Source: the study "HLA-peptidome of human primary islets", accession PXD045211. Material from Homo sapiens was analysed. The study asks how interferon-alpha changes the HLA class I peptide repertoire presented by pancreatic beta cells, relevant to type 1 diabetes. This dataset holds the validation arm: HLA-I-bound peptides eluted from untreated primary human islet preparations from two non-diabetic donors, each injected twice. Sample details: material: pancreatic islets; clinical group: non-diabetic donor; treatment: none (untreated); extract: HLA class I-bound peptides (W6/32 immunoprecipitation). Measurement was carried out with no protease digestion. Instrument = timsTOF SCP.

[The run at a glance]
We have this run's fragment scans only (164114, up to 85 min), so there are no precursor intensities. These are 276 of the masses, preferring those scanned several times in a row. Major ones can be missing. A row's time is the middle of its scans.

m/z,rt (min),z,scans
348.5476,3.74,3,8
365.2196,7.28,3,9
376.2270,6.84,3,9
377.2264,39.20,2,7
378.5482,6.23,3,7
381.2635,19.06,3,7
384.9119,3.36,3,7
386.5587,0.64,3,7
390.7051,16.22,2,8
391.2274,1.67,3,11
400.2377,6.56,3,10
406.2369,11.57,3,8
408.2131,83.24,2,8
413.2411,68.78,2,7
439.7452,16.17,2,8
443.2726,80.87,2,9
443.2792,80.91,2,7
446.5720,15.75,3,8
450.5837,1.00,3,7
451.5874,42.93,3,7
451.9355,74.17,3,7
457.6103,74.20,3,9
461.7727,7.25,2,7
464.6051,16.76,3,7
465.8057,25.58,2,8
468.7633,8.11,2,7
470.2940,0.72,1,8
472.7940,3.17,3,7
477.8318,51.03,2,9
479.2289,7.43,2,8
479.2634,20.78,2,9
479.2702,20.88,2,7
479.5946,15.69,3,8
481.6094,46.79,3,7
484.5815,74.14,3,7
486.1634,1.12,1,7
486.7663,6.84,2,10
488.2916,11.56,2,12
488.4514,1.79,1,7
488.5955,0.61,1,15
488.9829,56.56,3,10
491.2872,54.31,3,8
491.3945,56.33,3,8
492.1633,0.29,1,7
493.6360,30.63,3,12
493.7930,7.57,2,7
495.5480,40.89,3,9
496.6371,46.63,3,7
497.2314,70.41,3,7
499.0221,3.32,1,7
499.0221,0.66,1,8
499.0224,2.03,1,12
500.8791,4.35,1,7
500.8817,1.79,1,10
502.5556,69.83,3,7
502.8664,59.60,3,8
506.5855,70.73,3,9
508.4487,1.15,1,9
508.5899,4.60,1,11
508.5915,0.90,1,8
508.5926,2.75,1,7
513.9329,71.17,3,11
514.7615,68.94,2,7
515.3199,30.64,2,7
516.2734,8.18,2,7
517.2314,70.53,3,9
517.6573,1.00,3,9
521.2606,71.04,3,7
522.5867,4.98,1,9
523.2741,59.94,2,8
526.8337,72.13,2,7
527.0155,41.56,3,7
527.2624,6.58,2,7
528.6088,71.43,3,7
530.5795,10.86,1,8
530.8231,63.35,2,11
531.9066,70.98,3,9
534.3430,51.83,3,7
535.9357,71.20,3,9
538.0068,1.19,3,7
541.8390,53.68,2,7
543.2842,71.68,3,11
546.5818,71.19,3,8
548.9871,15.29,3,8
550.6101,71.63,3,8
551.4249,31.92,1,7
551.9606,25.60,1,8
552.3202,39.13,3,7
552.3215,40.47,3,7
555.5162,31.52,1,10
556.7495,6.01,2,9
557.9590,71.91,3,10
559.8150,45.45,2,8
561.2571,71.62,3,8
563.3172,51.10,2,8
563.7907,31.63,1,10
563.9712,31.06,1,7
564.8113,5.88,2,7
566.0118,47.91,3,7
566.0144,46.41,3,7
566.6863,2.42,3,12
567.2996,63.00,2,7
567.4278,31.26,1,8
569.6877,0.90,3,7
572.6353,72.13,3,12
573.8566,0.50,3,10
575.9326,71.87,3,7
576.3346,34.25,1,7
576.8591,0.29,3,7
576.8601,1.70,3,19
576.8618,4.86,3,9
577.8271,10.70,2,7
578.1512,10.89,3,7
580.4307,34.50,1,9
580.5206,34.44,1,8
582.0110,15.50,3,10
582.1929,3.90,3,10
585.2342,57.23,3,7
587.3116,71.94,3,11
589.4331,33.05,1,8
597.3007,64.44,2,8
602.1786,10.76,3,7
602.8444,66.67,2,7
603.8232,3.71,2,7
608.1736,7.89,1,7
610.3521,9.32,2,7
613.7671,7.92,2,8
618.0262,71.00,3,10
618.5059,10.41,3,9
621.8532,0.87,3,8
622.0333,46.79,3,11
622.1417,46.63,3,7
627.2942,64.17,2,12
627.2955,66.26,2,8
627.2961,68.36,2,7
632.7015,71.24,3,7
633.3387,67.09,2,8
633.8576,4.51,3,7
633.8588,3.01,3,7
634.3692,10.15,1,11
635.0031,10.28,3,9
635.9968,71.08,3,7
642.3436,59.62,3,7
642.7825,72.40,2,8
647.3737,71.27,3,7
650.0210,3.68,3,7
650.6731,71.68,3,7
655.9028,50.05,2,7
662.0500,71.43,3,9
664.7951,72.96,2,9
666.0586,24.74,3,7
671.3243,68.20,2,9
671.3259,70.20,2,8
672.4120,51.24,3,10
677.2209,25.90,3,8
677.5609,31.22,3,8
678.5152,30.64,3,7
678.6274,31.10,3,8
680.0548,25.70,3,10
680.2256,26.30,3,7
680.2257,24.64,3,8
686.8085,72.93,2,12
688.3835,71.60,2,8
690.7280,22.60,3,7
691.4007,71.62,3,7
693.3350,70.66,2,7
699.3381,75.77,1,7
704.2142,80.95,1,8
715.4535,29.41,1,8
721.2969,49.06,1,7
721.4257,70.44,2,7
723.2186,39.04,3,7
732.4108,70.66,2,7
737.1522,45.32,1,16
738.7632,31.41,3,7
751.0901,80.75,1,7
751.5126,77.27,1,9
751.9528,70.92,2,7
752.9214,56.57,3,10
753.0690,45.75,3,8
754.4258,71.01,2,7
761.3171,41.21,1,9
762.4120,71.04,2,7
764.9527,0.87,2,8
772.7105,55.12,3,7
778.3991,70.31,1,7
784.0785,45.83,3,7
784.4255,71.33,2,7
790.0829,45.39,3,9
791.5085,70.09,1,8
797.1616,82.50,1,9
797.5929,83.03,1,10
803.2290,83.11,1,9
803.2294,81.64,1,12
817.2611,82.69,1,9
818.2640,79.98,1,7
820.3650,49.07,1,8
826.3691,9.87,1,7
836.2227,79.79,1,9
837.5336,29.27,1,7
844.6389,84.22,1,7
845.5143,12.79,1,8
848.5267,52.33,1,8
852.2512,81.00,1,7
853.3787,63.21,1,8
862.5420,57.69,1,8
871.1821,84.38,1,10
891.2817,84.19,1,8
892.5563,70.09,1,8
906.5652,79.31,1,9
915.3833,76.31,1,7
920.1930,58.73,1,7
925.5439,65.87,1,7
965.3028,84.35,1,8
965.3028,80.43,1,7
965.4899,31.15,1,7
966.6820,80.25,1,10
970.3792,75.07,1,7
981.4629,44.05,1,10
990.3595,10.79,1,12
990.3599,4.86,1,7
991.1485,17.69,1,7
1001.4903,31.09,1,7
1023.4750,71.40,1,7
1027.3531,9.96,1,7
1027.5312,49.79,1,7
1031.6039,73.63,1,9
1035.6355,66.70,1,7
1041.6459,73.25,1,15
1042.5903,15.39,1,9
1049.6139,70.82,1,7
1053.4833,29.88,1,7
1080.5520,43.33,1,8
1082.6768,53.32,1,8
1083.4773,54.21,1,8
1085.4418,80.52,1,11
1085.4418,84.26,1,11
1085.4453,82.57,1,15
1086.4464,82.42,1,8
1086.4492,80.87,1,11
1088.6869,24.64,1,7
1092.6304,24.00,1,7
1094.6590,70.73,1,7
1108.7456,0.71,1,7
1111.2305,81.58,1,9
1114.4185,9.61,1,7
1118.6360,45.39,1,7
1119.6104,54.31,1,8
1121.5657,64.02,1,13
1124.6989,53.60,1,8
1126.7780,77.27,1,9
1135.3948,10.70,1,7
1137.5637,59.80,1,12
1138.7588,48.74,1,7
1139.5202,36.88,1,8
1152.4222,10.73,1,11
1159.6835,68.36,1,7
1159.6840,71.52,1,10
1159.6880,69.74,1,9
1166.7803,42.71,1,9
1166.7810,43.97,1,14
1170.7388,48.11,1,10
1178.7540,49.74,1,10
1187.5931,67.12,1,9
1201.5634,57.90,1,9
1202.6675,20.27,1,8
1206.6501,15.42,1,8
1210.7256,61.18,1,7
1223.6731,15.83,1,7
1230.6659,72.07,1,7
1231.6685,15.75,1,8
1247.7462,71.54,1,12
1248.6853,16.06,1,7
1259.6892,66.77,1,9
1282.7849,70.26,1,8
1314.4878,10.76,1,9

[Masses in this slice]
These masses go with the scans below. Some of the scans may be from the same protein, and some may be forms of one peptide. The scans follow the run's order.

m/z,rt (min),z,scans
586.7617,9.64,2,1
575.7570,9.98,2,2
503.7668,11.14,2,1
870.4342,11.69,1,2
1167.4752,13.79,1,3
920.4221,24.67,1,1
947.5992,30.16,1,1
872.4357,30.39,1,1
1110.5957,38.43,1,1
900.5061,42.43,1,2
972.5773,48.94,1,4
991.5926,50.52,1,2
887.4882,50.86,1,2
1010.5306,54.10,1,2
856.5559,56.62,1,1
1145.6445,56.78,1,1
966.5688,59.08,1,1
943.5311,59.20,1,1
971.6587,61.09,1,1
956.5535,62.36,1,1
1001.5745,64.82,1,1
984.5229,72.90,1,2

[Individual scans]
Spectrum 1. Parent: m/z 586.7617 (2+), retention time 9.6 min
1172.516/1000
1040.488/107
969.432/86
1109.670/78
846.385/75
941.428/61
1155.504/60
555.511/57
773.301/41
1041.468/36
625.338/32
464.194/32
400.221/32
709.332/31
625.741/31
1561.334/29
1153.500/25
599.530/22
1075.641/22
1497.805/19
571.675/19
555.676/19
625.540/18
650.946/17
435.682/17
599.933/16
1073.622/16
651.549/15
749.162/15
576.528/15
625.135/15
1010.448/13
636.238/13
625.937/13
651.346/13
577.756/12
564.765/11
Sequence: YYHGDHPVAN
Estimated confidence: near certain, 99%
Alternatives: n/a
Protein: Complement C4-A (C4A, P0C0L4) (or a close relative)
Identified fragments:
400.22,y4
435.68,b7²⁺
464.19,b3
577.76,prec-H2O²⁺
636.24,b5
709.33,y7
773.30,b6
846.39,y8
941.43,a8
969.43,b8
1172.52,prec

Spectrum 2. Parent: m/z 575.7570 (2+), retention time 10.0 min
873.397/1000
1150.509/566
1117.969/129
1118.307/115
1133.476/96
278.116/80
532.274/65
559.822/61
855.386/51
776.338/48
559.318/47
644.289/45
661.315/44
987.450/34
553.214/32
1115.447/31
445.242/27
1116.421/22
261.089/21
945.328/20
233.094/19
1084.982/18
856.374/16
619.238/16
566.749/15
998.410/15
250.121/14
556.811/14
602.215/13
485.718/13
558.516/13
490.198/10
Sequence: YNPDESSKPN
Estimated confidence: near certain, 99%
Alternatives: n/a
Protein: Fibrinogen gamma chain (FGG, P02679)
Identified fragments:
250.12,a2
261.09,b2-NH3
278.12,b2
445.24,y4
485.72,y9-NH3²⁺
490.20,b4
532.27,y5
566.75,prec-H2O²⁺
602.22,b5-NH3
619.24,b5
644.29,y6-NH3
661.32,y6
776.34,y7
855.39,y8-H2O
856.37,y8-NH3
873.40,y8
987.45,y9
1150.51,prec

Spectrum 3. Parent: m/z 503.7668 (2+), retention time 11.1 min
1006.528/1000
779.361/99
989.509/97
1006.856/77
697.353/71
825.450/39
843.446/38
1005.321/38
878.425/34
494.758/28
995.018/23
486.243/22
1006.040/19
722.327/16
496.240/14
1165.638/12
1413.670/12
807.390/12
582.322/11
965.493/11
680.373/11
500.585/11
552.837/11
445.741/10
Sequence: KVGPEADKY
Estimated confidence: near certain, 99%
Alternatives: n/a
Protein: Fibrinogen gamma chain (FGG, P02679)
Identified fragments:
494.76,prec-H2O²⁺
496.24,y4
582.32,b6
697.35,b7
722.33,y6
779.36,y7
825.45,b8
878.43,y8
1006.53,prec

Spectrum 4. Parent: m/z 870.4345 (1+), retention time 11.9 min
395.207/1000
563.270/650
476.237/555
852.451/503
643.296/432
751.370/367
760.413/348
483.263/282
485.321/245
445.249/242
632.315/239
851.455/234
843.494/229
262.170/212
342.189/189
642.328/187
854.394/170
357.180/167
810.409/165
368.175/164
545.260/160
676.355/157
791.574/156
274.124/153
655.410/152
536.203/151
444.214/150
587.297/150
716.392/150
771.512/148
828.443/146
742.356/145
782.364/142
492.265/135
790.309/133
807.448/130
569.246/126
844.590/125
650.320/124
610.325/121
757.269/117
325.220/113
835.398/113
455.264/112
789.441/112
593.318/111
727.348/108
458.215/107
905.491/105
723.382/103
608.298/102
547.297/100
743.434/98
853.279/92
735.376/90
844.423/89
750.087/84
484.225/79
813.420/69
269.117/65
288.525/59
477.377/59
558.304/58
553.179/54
Sequence: GHLSPTGTT
Estimated confidence: near certain, 98%
Alternatives: n/a
Protein: Fibrinogen gamma chain (FGG, P02679)
Identified fragments:
357.18,internal-PTGT
395.21,b4
458.22,y5-H2O
476.24,y5
492.27,b5
545.26,y6-H2O
563.27,y6
593.32,b6
632.32,b7-H2O
650.32,b7
676.36,y7
723.38,a8
751.37,b8
813.42,y8
852.45,prec-H2O

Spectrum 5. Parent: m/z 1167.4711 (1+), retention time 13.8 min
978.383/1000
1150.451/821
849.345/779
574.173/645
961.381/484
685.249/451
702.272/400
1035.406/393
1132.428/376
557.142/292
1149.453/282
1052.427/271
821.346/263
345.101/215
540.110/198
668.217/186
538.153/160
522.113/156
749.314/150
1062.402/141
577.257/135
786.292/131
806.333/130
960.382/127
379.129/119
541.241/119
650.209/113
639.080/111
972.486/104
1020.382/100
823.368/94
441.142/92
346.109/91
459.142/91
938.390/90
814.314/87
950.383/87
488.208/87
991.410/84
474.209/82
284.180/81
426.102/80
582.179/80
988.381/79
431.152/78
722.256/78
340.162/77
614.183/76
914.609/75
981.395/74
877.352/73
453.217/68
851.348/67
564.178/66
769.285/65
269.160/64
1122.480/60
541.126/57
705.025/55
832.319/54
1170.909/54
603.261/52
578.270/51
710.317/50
Sequence: DNDNDKFEGN
Estimated confidence: near certain, 99%
Alternatives: n/a
Protein: Fibrinogen gamma chain (FGG, P02679)
Identified fragments:
345.10,b3
346.11,b3 M+1
431.15,a4
459.14,b4
557.14,b5-NH3
574.17,b5
577.26,y5-NH3
578.27,y5-NH3 M+1
685.25,b6-NH3
702.27,b6
806.33,y7-NH3
821.35,a7
823.37,y7
832.32,b7-NH3
849.35,b7
938.39,y8
950.38,a8
960.38,b8-H2O
961.38,b8-NH3
978.38,b8
1035.41,b9
1052.43,y9
1149.45,prec-H2O
1150.45,prec-NH3

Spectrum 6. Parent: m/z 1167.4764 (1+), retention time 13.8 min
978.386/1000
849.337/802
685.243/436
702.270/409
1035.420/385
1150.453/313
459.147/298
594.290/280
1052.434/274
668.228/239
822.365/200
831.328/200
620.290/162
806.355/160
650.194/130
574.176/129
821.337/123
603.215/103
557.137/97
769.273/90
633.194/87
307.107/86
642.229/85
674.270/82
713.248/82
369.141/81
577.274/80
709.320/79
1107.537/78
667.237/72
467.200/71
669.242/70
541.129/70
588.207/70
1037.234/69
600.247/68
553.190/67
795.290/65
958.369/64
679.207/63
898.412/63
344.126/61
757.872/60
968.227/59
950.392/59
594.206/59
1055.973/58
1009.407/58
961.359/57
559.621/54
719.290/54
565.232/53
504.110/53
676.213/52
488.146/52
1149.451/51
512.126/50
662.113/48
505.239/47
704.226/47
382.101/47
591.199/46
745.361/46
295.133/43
The same precursor as scan 5 and at about the same time. Shared peaks include scan 5's b4, b5, b6, b7, b8, b9 and y9.
Sequence: DNDNDKFEGN
Estimated confidence: very likely, 95%
Alternatives: n/a
Protein: Fibrinogen gamma chain (FGG, P02679)
Identified fragments:
344.13,internal-NDN
459.15,b4
505.24,internal-NDKF
574.18,b5
577.27,y5-NH3
594.29,y5
674.27,a6
685.24,b6-NH3
702.27,b6
709.32,y6
821.34,a7
831.33,b7-H2O
849.34,b7
950.39,a8
961.36,b8-NH3
978.39,b8
1035.42,b9
1052.43,y9
1149.45,prec-H2O

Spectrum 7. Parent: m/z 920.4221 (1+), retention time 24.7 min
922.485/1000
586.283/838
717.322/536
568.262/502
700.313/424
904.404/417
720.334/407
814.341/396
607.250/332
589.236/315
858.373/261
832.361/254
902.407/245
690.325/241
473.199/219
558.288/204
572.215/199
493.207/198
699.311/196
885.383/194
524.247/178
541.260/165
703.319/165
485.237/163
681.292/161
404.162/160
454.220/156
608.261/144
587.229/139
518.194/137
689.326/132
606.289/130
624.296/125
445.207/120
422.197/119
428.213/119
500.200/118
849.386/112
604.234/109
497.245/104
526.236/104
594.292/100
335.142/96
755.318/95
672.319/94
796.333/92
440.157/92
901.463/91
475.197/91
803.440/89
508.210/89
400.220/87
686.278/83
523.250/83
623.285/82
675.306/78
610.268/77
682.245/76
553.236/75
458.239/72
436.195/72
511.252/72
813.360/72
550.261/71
Sequence: AEINGTMNA
Estimated confidence: near certain, 99%
Alternatives: n/a
Protein: Septin-6 (SEPTIN6, Q14141)
Identified fragments:
335.14,y3
400.22,a4
404.16,internal-NGTM
428.21,b4
475.20,y5-H2O
485.24,b5
493.21,y5
558.29,a6
586.28,b6
589.24,y6-H2O
607.25,y6
608.26,y6 M+1
689.33,a7
699.31,b7-H2O
717.32,b7
720.33,y7
813.36,b8-H2O
814.34,b8-NH3
849.39,y8
902.41,prec-H2O

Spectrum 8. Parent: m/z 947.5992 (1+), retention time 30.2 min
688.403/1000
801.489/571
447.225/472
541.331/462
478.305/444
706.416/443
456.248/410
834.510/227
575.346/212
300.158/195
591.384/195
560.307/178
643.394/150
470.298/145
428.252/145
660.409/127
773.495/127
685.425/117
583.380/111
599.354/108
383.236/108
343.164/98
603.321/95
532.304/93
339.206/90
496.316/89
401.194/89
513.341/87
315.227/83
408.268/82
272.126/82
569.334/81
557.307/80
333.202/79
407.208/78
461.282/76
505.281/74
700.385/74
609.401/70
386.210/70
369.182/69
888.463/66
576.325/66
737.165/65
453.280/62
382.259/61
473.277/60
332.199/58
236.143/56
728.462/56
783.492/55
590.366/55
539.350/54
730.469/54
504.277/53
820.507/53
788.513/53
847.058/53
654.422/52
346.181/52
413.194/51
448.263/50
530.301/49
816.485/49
Sequence: LKDLAFLK
Estimated confidence: near certain, 99%
Alternatives: n/a
Protein: SLC35A4 upstream open reading frame protein (SLC35A4, L0R6Q1)
Identified fragments:
300.16,internal-DLA
332.20,internal-LAF
428.25,internal-KDLA
447.23,internal-DLAF
461.28,y4-NH3
470.30,b4
478.31,y4
513.34,a5
541.33,b5
591.38,y5
660.41,a6
688.40,b6
706.42,y6
773.50,a7
801.49,b7
834.51,y7

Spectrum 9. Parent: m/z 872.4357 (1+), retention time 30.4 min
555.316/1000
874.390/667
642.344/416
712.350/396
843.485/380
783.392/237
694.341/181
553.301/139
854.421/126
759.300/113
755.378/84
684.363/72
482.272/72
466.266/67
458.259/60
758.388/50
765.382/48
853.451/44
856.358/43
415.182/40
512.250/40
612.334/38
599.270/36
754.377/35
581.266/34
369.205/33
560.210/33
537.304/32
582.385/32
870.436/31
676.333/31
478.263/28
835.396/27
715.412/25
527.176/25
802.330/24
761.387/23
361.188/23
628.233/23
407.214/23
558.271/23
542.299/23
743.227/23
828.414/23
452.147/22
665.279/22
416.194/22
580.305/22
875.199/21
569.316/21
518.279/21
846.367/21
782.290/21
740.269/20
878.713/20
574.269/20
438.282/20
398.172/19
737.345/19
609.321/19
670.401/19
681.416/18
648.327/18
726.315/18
Sequence: TESPPSLAA
Estimated confidence: very likely, 95%
Alternatives: n/a
Protein: Exonuclease mut-7 homolog (EXD3, Q8N9H8)
Identified fragments:
415.18,b4
458.26,y5
466.27,internal-PPSLA
537.30,y6-H2O
555.32,y6
581.27,b6-H2O
599.27,b6
642.34,y7
684.36,a7
694.34,b7-H2O
712.35,b7
765.38,b8-H2O
783.39,b8
854.42,prec-H2O

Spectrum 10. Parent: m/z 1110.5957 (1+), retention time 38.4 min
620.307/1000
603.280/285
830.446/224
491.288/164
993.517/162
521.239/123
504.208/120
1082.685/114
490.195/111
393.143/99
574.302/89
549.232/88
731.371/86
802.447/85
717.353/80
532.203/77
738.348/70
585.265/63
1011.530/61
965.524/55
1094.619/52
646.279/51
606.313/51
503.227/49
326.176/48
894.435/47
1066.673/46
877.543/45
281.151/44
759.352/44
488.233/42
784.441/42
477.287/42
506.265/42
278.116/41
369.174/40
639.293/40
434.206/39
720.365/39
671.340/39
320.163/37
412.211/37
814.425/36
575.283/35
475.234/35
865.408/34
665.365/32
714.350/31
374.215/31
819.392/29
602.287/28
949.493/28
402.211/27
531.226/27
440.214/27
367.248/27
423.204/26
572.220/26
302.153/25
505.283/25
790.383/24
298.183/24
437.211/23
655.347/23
Sequence: VKYNDPIYV
Estimated confidence: near certain, 99%
Alternatives: n/a
Protein: AP-2 complex subunit beta (AP2B1, P63010) (or a close relative)
Identified fragments:
278.12,internal-YN
281.15,y2
326.18,internal-DPI
374.22,internal-PIY
393.14,internal-YND
440.21,internal-NDPI
477.29,a4
490.20,internal-YNDP
491.29,y4
505.28,b4
521.24,internal-KYND
602.29,b5-H2O
603.28,b5-NH3
606.31,y5
620.31,b5
717.35,b6
720.37,y6
802.45,a7
830.45,b7
865.41,y7-H2O
965.52,a8
993.52,b8
1011.53,y8

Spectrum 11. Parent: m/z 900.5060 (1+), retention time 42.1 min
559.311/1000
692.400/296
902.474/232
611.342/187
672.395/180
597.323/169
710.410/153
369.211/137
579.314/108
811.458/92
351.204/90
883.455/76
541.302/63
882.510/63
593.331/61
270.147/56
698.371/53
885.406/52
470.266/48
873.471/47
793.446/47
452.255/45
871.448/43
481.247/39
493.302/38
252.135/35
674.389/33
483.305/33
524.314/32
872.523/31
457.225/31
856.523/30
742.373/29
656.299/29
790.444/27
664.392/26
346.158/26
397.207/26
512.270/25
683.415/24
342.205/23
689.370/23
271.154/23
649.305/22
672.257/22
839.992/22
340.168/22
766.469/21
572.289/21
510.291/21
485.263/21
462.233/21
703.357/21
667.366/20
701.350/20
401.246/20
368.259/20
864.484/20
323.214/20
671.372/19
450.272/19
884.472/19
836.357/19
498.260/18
Sequence: VEIPATVTA
Estimated confidence: near certain, 99%
Alternatives: n/a
Protein: Beta-adducin (ADD2, P35612) (or a close relative)
Identified fragments:
252.14,internal-PAT-H2O
270.15,internal-PAT
271.15,internal-PAT M+1
342.21,b3
369.21,internal-PATV
470.27,internal-PATVT
510.29,b5
541.30,y6-H2O
559.31,y6
593.33,b6-H2O
611.34,b6
672.40,y7
692.40,b7-H2O
710.41,b7
793.45,b8-H2O
811.46,b8

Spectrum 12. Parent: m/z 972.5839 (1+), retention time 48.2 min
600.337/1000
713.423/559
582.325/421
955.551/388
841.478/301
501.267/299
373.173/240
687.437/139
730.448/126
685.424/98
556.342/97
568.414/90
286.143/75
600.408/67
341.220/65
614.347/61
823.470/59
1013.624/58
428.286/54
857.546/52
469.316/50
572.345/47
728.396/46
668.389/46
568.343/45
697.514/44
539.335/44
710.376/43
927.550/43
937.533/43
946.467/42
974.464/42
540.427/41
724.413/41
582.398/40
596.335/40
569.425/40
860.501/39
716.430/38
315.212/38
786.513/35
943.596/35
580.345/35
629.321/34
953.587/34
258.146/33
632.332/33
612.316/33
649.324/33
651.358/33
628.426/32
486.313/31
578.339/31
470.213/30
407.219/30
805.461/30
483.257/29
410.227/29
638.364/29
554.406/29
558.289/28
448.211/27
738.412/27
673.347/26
Sequence: DAVSKVLQI
Estimated confidence: near certain, 99%
Alternatives: n/a
Protein: Complement C4-A (C4A, P0C0L4) (or a close relative)
Identified fragments:
258.15,a3
286.14,b3
341.22,internal-VLQ
373.17,b4
428.29,internal-SKVL
469.32,internal-KVLQ
483.26,b5-H2O
501.27,b5
572.35,a6
582.33,b6-H2O
600.34,b6
600.41,y5
685.42,a7
687.44,y6
713.42,b7
786.51,y7
823.47,b8-H2O
841.48,b8
857.55,y8
955.55,prec-NH3

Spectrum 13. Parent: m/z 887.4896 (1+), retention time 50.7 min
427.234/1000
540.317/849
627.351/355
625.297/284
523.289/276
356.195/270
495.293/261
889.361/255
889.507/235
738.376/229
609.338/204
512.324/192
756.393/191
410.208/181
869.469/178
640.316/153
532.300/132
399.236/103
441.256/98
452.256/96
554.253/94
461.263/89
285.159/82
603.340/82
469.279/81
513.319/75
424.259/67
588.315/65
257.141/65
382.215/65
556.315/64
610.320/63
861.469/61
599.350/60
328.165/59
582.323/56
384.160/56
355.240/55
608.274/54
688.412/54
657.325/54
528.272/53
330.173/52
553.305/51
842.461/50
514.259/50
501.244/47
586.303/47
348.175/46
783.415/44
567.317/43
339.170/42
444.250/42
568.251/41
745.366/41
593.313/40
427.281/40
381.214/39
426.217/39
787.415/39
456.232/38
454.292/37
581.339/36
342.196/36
Sequence: NAVAALSEI
Estimated confidence: near certain, 99%
Alternatives: n/a
Protein: AP-2 complex subunit beta (AP2B1, P63010) (or a close relative)
Identified fragments:
285.16,b3
330.17,y3-H2O
339.17,b4-NH3
348.18,y3
355.24,internal-VAAL
356.20,b4
399.24,a5
410.21,b5-NH3
427.23,b5
461.26,y4
512.32,a6
513.32,a6 M+1
523.29,b6-NH3
532.30,y5
540.32,b6
599.35,a7
603.34,y6
609.34,b7-H2O
610.32,b7-NH3
627.35,b7
738.38,b8-H2O
756.39,b8
869.47,prec-H2O

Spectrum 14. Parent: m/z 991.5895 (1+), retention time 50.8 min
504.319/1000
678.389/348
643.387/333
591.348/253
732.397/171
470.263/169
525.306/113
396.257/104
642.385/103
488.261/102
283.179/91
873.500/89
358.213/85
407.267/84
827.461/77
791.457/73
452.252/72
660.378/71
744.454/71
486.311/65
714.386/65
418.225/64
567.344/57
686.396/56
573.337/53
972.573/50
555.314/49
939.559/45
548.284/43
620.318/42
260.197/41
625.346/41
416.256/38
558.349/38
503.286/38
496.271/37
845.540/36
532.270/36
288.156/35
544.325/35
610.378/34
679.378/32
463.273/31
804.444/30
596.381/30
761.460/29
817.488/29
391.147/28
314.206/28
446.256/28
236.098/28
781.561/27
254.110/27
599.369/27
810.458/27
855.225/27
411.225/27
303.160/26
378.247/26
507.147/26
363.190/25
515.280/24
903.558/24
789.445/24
Sequence: SLLSSPFLK
Estimated confidence: near certain, 99%
Alternatives: n/a
Protein: SLC35A4 upstream open reading frame protein (SLC35A4, L0R6Q1)
Identified fragments:
260.20,y2
288.16,internal-LSS
314.21,b3
358.21,internal-PFL
407.27,y3
470.26,b5-H2O
486.31,y4-H2O
488.26,b5
504.32,y4
573.34,y5-H2O
591.35,y5
660.38,y6-H2O
678.39,y6
714.39,b7-H2O
732.40,b7
791.46,y7
827.46,b8-H2O

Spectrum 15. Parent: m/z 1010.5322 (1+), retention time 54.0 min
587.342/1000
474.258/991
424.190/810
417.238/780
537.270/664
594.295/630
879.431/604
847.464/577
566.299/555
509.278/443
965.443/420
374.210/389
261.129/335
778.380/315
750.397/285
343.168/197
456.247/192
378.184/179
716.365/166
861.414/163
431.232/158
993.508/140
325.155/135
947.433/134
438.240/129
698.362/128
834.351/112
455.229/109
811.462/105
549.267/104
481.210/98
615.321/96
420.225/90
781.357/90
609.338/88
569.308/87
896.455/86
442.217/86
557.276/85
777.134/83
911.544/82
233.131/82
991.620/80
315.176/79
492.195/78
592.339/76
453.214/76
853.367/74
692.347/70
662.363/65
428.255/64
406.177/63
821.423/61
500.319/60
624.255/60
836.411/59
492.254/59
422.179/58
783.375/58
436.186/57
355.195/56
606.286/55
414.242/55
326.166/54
Sequence: YPYLGPSTL
Estimated confidence: near certain, 99%
Alternatives: n/a
Protein: Vacuolar protein sorting-associated protein 45 (VPS45, Q9NRW7)
Identified fragments:
233.13,a2
261.13,b2
343.17,internal-GPST
355.20,internal-LGPS
374.21,internal-PYL
417.24,y4
424.19,b3
431.23,internal-PYLG
456.25,y5-H2O
474.26,y5
509.28,a4
537.27,b4
566.30,a5
587.34,y6
594.30,b5
615.32,internal-PYLGPS
750.40,y7
778.38,b7
847.46,y8
861.41,b8-H2O
879.43,b8
993.51,prec-NH3

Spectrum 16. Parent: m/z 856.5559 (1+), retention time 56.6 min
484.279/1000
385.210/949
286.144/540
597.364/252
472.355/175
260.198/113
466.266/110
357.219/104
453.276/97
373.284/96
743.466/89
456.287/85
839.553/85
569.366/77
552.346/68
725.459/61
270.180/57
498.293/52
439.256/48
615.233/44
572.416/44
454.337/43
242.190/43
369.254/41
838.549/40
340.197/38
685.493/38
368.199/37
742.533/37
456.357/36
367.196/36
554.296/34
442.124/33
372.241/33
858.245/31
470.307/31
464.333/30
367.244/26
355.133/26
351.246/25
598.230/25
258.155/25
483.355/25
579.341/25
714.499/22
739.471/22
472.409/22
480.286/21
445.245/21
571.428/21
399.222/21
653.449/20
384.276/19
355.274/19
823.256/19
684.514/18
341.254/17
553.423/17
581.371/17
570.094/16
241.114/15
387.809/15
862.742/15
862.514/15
Sequence: DGLVVLKI
Estimated confidence: near certain, 99%
Alternatives: n/a
Protein: Eukaryotic translation initiation factor 3 subunit H (EIF3H, O15372)
Identified fragments:
242.19,y2-H2O
260.20,y2
270.18,internal-GLV
286.14,b3
341.25,internal-VLK
355.27,y3-H2O
357.22,a4
367.20,b4-H2O
369.25,internal-GLVV
373.28,y3
385.21,b4
454.34,y4-H2O
456.29,a5
466.27,b5-H2O
472.36,y4
484.28,b5
569.37,a6
571.43,y5
597.36,b6
684.51,y6
725.46,b7
838.55,prec-H2O

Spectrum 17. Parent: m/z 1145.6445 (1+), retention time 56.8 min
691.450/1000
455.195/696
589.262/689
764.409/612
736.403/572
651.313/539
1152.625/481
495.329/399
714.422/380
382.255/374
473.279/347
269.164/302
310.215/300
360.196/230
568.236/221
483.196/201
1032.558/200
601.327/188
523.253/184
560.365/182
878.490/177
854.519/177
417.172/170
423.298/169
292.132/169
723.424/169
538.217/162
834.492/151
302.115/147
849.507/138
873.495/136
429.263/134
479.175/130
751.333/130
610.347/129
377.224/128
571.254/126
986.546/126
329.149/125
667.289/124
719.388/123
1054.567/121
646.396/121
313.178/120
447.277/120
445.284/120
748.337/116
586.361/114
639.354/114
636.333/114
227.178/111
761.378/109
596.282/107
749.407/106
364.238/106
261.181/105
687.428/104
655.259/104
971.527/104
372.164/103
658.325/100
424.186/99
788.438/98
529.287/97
Sequence: YQYPVIIHL
Estimated confidence: near certain, 99%
Alternatives: n/a
Protein: Very long chain fatty acid elongase 1 (ELOVL1, Q9BW60)
Identified fragments:
269.16,y2
292.13,b2
310.22,internal-PVI
360.20,internal-YPV
364.24,y3-H2O
382.26,y3
423.30,internal-PVII
455.20,b3
473.28,internal-YPVI
495.33,y4
560.37,internal-PVIIH
651.31,b5
691.45,y6
736.40,a6
764.41,b6
854.52,y7

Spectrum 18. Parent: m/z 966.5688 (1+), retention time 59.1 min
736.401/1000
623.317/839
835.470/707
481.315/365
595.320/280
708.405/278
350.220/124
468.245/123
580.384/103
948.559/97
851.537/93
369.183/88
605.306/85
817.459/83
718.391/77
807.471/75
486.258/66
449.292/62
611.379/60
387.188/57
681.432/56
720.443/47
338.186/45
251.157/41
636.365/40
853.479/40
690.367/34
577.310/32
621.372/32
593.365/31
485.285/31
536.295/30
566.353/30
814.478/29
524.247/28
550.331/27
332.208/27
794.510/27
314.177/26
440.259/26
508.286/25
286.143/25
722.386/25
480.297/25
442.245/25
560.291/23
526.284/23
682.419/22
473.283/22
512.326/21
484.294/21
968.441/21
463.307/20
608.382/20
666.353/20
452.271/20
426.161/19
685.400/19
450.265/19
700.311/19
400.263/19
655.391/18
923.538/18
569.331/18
Sequence: DGLTVHLVI
Estimated confidence: near certain, 99%
Alternatives: n/a
Protein: Ubiquilin-3 (UBQLN3, Q9H347) (or a close relative)
Identified fragments:
286.14,b3
338.19,internal-TVH
350.22,internal-VHL
387.19,b4
449.29,internal-VHLV
463.31,y4-H2O
468.25,b5-H2O
481.32,y4
486.26,b5
580.38,y5
595.32,a6
605.31,b6-H2O
623.32,b6
681.43,y6
708.41,a7
718.39,b7-H2O
736.40,b7
794.51,y7
807.47,a8
817.46,b8-H2O
835.47,b8
851.54,y8
948.56,prec-H2O

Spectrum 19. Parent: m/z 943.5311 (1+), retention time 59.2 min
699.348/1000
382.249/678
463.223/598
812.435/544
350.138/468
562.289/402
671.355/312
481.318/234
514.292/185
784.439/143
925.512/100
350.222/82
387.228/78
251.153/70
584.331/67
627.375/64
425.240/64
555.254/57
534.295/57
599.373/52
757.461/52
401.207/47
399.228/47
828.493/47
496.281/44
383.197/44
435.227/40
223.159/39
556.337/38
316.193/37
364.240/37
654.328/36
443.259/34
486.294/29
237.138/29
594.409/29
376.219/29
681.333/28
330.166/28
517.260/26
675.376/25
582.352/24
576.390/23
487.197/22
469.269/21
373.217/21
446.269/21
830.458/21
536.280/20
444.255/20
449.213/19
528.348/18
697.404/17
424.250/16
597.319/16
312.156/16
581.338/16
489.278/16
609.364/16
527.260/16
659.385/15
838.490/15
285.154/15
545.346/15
Sequence: DAYLVHLI
Estimated confidence: near certain, 99%
Alternatives: n/a
Protein: Probable ATP-dependent RNA helicase DDX49 (DDX49, Q9Y6V7)
Identified fragments:
223.16,internal-HL-CO
237.14,internal-VH
251.15,internal-HL
350.14,b3
350.22,internal-LVH
364.24,y3-H2O
382.25,y3
435.23,a4
463.22,b4
481.32,y4
534.30,a5
562.29,b5
594.41,y5
671.36,a6
681.33,b6-H2O
699.35,b6
757.46,y6
784.44,a7
812.44,b7
828.49,y7
925.51,prec-H2O

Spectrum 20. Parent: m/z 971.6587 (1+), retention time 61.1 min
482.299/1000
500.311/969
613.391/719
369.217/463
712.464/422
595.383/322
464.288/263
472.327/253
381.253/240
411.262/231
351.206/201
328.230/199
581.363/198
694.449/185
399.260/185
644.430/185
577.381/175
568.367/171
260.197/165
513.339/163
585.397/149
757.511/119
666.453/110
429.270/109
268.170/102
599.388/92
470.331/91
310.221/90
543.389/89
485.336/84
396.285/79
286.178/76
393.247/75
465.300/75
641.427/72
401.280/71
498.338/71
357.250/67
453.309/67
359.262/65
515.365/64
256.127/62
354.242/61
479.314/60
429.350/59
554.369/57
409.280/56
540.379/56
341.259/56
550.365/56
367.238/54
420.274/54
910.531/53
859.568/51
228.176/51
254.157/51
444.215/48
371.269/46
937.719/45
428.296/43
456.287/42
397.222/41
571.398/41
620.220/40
Sequence: TLLTAIVKL
Estimated confidence: near certain, 99%
Alternatives: n/a
Protein: AP-2 complex subunit beta (AP2B1, P63010)
Identified fragments:
260.20,y2
268.17,internal-LTA-H2O
286.18,internal-LTA
328.23,b3
341.26,y3-H2O
359.26,y3
399.26,internal-LLTA
401.28,a4
411.26,b4-H2O
429.27,b4
482.30,b5-H2O
500.31,b5
543.39,y5
585.40,a6
595.38,b6-H2O
613.39,b6
644.43,y6
694.45,b7-H2O
712.46,b7
757.51,y7

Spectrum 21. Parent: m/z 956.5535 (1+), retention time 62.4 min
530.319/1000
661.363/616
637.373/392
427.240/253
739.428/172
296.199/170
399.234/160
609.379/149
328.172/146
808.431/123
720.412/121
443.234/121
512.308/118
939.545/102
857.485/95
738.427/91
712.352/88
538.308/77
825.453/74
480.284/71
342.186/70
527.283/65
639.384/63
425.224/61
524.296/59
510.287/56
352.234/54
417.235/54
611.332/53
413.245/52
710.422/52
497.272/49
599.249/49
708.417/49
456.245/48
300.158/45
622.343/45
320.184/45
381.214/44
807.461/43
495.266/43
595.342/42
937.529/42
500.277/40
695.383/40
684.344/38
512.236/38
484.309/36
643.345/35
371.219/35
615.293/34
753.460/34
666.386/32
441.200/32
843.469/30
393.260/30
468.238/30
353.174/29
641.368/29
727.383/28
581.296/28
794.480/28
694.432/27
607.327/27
Sequence: VPVMPLTSI
Estimated confidence: near certain, 99%
Alternatives: n/a
Protein: Zinc finger CCCH domain-containing protein 7A (ZC3H7A, Q8IWR0)
Identified fragments:
296.20,b3
320.18,y3
328.17,internal-PVM
342.19,internal-MPL
425.22,internal-PVMP
427.24,b4
443.23,internal-MPLT
512.31,y5-H2O
524.30,b5
530.32,y5
538.31,internal-PVMPL
609.38,a6
637.37,b6
661.36,y6
710.42,a7
720.41,b7-H2O
738.43,b7
825.45,b8
857.49,y8

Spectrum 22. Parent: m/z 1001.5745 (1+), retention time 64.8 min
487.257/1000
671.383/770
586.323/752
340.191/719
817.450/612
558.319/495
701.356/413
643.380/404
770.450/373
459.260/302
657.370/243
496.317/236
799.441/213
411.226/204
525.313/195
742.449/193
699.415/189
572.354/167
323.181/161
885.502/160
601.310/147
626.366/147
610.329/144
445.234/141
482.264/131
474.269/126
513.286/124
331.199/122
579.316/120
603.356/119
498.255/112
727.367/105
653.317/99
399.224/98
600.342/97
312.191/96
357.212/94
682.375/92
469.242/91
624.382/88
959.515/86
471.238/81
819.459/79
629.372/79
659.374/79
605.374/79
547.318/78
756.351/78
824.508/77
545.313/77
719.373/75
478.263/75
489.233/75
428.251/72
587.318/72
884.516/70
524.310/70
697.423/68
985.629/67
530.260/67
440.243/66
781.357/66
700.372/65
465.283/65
Sequence: LAPELFVNV
Estimated confidence: near certain, 99%
Alternatives: n/a
Protein: Receptor-interacting serine/threonine-protein kinase 3 (RIPK3, Q9Y572)
Identified fragments:
331.20,y3
340.19,internal-PEL
411.23,b4
474.27,internal-LFVN
487.26,internal-PELF
496.32,a5
524.31,b5
586.32,internal-PELFV
587.32,internal-PELFV M+1
643.38,a6
671.38,b6
700.37,internal-PELFVN
742.45,a7
770.45,b7
799.44,y7-H2O
817.45,y7

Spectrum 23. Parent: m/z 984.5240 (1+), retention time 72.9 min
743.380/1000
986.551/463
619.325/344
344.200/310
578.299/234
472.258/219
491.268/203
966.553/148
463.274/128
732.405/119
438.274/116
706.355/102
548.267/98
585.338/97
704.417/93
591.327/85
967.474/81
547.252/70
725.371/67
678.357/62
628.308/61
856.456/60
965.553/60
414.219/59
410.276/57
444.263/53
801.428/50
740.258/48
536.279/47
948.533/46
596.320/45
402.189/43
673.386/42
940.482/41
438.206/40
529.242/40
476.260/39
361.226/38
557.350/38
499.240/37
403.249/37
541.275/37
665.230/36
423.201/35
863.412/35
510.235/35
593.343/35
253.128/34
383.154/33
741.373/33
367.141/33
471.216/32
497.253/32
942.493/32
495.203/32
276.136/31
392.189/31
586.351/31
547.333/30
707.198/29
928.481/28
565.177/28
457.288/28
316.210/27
Sequence: GAIPVFFSF
Estimated confidence: near certain, 99%
Alternatives: n/a
Protein: Solute carrier family 35 member F5 (SLC35F5, Q8WV83)
Identified fragments:
344.20,internal-PVF
410.28,a5
438.27,b5
491.27,internal-PVFF
529.24,y4-H2O
547.25,y4
557.35,a6
578.30,internal-PVFFS
585.34,b6
586.35,b6 M+1
628.31,y5-H2O
704.42,a7
725.37,y6-H2O
732.41,b7
743.38,y6
801.43,b8-H2O
856.46,y7
967.47,prec-NH3

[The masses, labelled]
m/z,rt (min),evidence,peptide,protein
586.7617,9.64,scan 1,YYHGDHPVAN,C4A (or a close relative)
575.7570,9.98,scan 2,YNPDESSKPN,FGG
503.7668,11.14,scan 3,KVGPEADKY,FGG
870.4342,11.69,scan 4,GHLSPTGTT,FGG
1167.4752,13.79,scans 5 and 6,DNDNDKFEGN,FGG
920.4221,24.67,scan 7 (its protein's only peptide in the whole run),AEINGTMNA,SEPTIN6 (rests on one peptide)
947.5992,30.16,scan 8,LKDLAFLK,SLC35A4
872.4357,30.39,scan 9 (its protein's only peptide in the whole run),TESPPSLAA,EXD3 (rests on one peptide)
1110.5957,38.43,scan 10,VKYNDPIYV,AP2B1 (or a close relative)
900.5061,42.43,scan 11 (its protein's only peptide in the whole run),VEIPATVTA,ADD2 (or a close relative) (rests on one peptide)
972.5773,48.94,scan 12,DAVSKVLQI,C4A (or a close relative)
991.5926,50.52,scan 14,SLLSSPFLK,SLC35A4
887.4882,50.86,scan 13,NAVAALSEI,AP2B1 (or a close relative)
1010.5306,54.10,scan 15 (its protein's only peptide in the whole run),YPYLGPSTL,VPS45 (rests on one peptide)
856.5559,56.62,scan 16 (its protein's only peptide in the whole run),DGLVVLKI,EIF3H (rests on one peptide)
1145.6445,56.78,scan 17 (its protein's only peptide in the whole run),YQYPVIIHL,ELOVL1 (rests on one peptide)
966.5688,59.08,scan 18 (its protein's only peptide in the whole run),DGLTVHLVI,UBQLN3 (or a close relative) (rests on one peptide)
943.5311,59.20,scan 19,DAYLVHLI,DDX49
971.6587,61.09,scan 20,TLLTAIVKL,AP2B1
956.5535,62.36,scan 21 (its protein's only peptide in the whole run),VPVMPLTSI,ZC3H7A (rests on one peptide)
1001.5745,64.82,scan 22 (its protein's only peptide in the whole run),LAPELFVNV,RIPK3 (rests on one peptide)
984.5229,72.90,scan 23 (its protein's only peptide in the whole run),GAIPVFFSF,SLC35F5 (rests on one peptide)

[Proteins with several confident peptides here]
- Scans 1 and 12: 2 peptides of Complement C4-A (C4A, P0C0L4). These scans cover residues 547-556 and 925-933 of its 1744 residues. Each could also come from a close relative.
- Scans 2, 3, 4, 5 and 6: 4 peptides of Fibrinogen gamma chain (FGG, P02679). These scans cover residues 94-103, 242-250, 292-300 and 342-351 of its 453 residues.
- Scans 8 and 14: 2 peptides of SLC35A4 upstream open reading frame protein (SLC35A4, L0R6Q1). These scans cover residues 11-18 and 41-49 of its 103 residues.
- Scans 10, 13 and 20: 3 peptides of AP-2 complex subunit beta (AP2B1, P63010). These scans cover residues 179-187, 326-334 and 483-491 of its 937 residues. 2 of the peptides could also come from a close relative.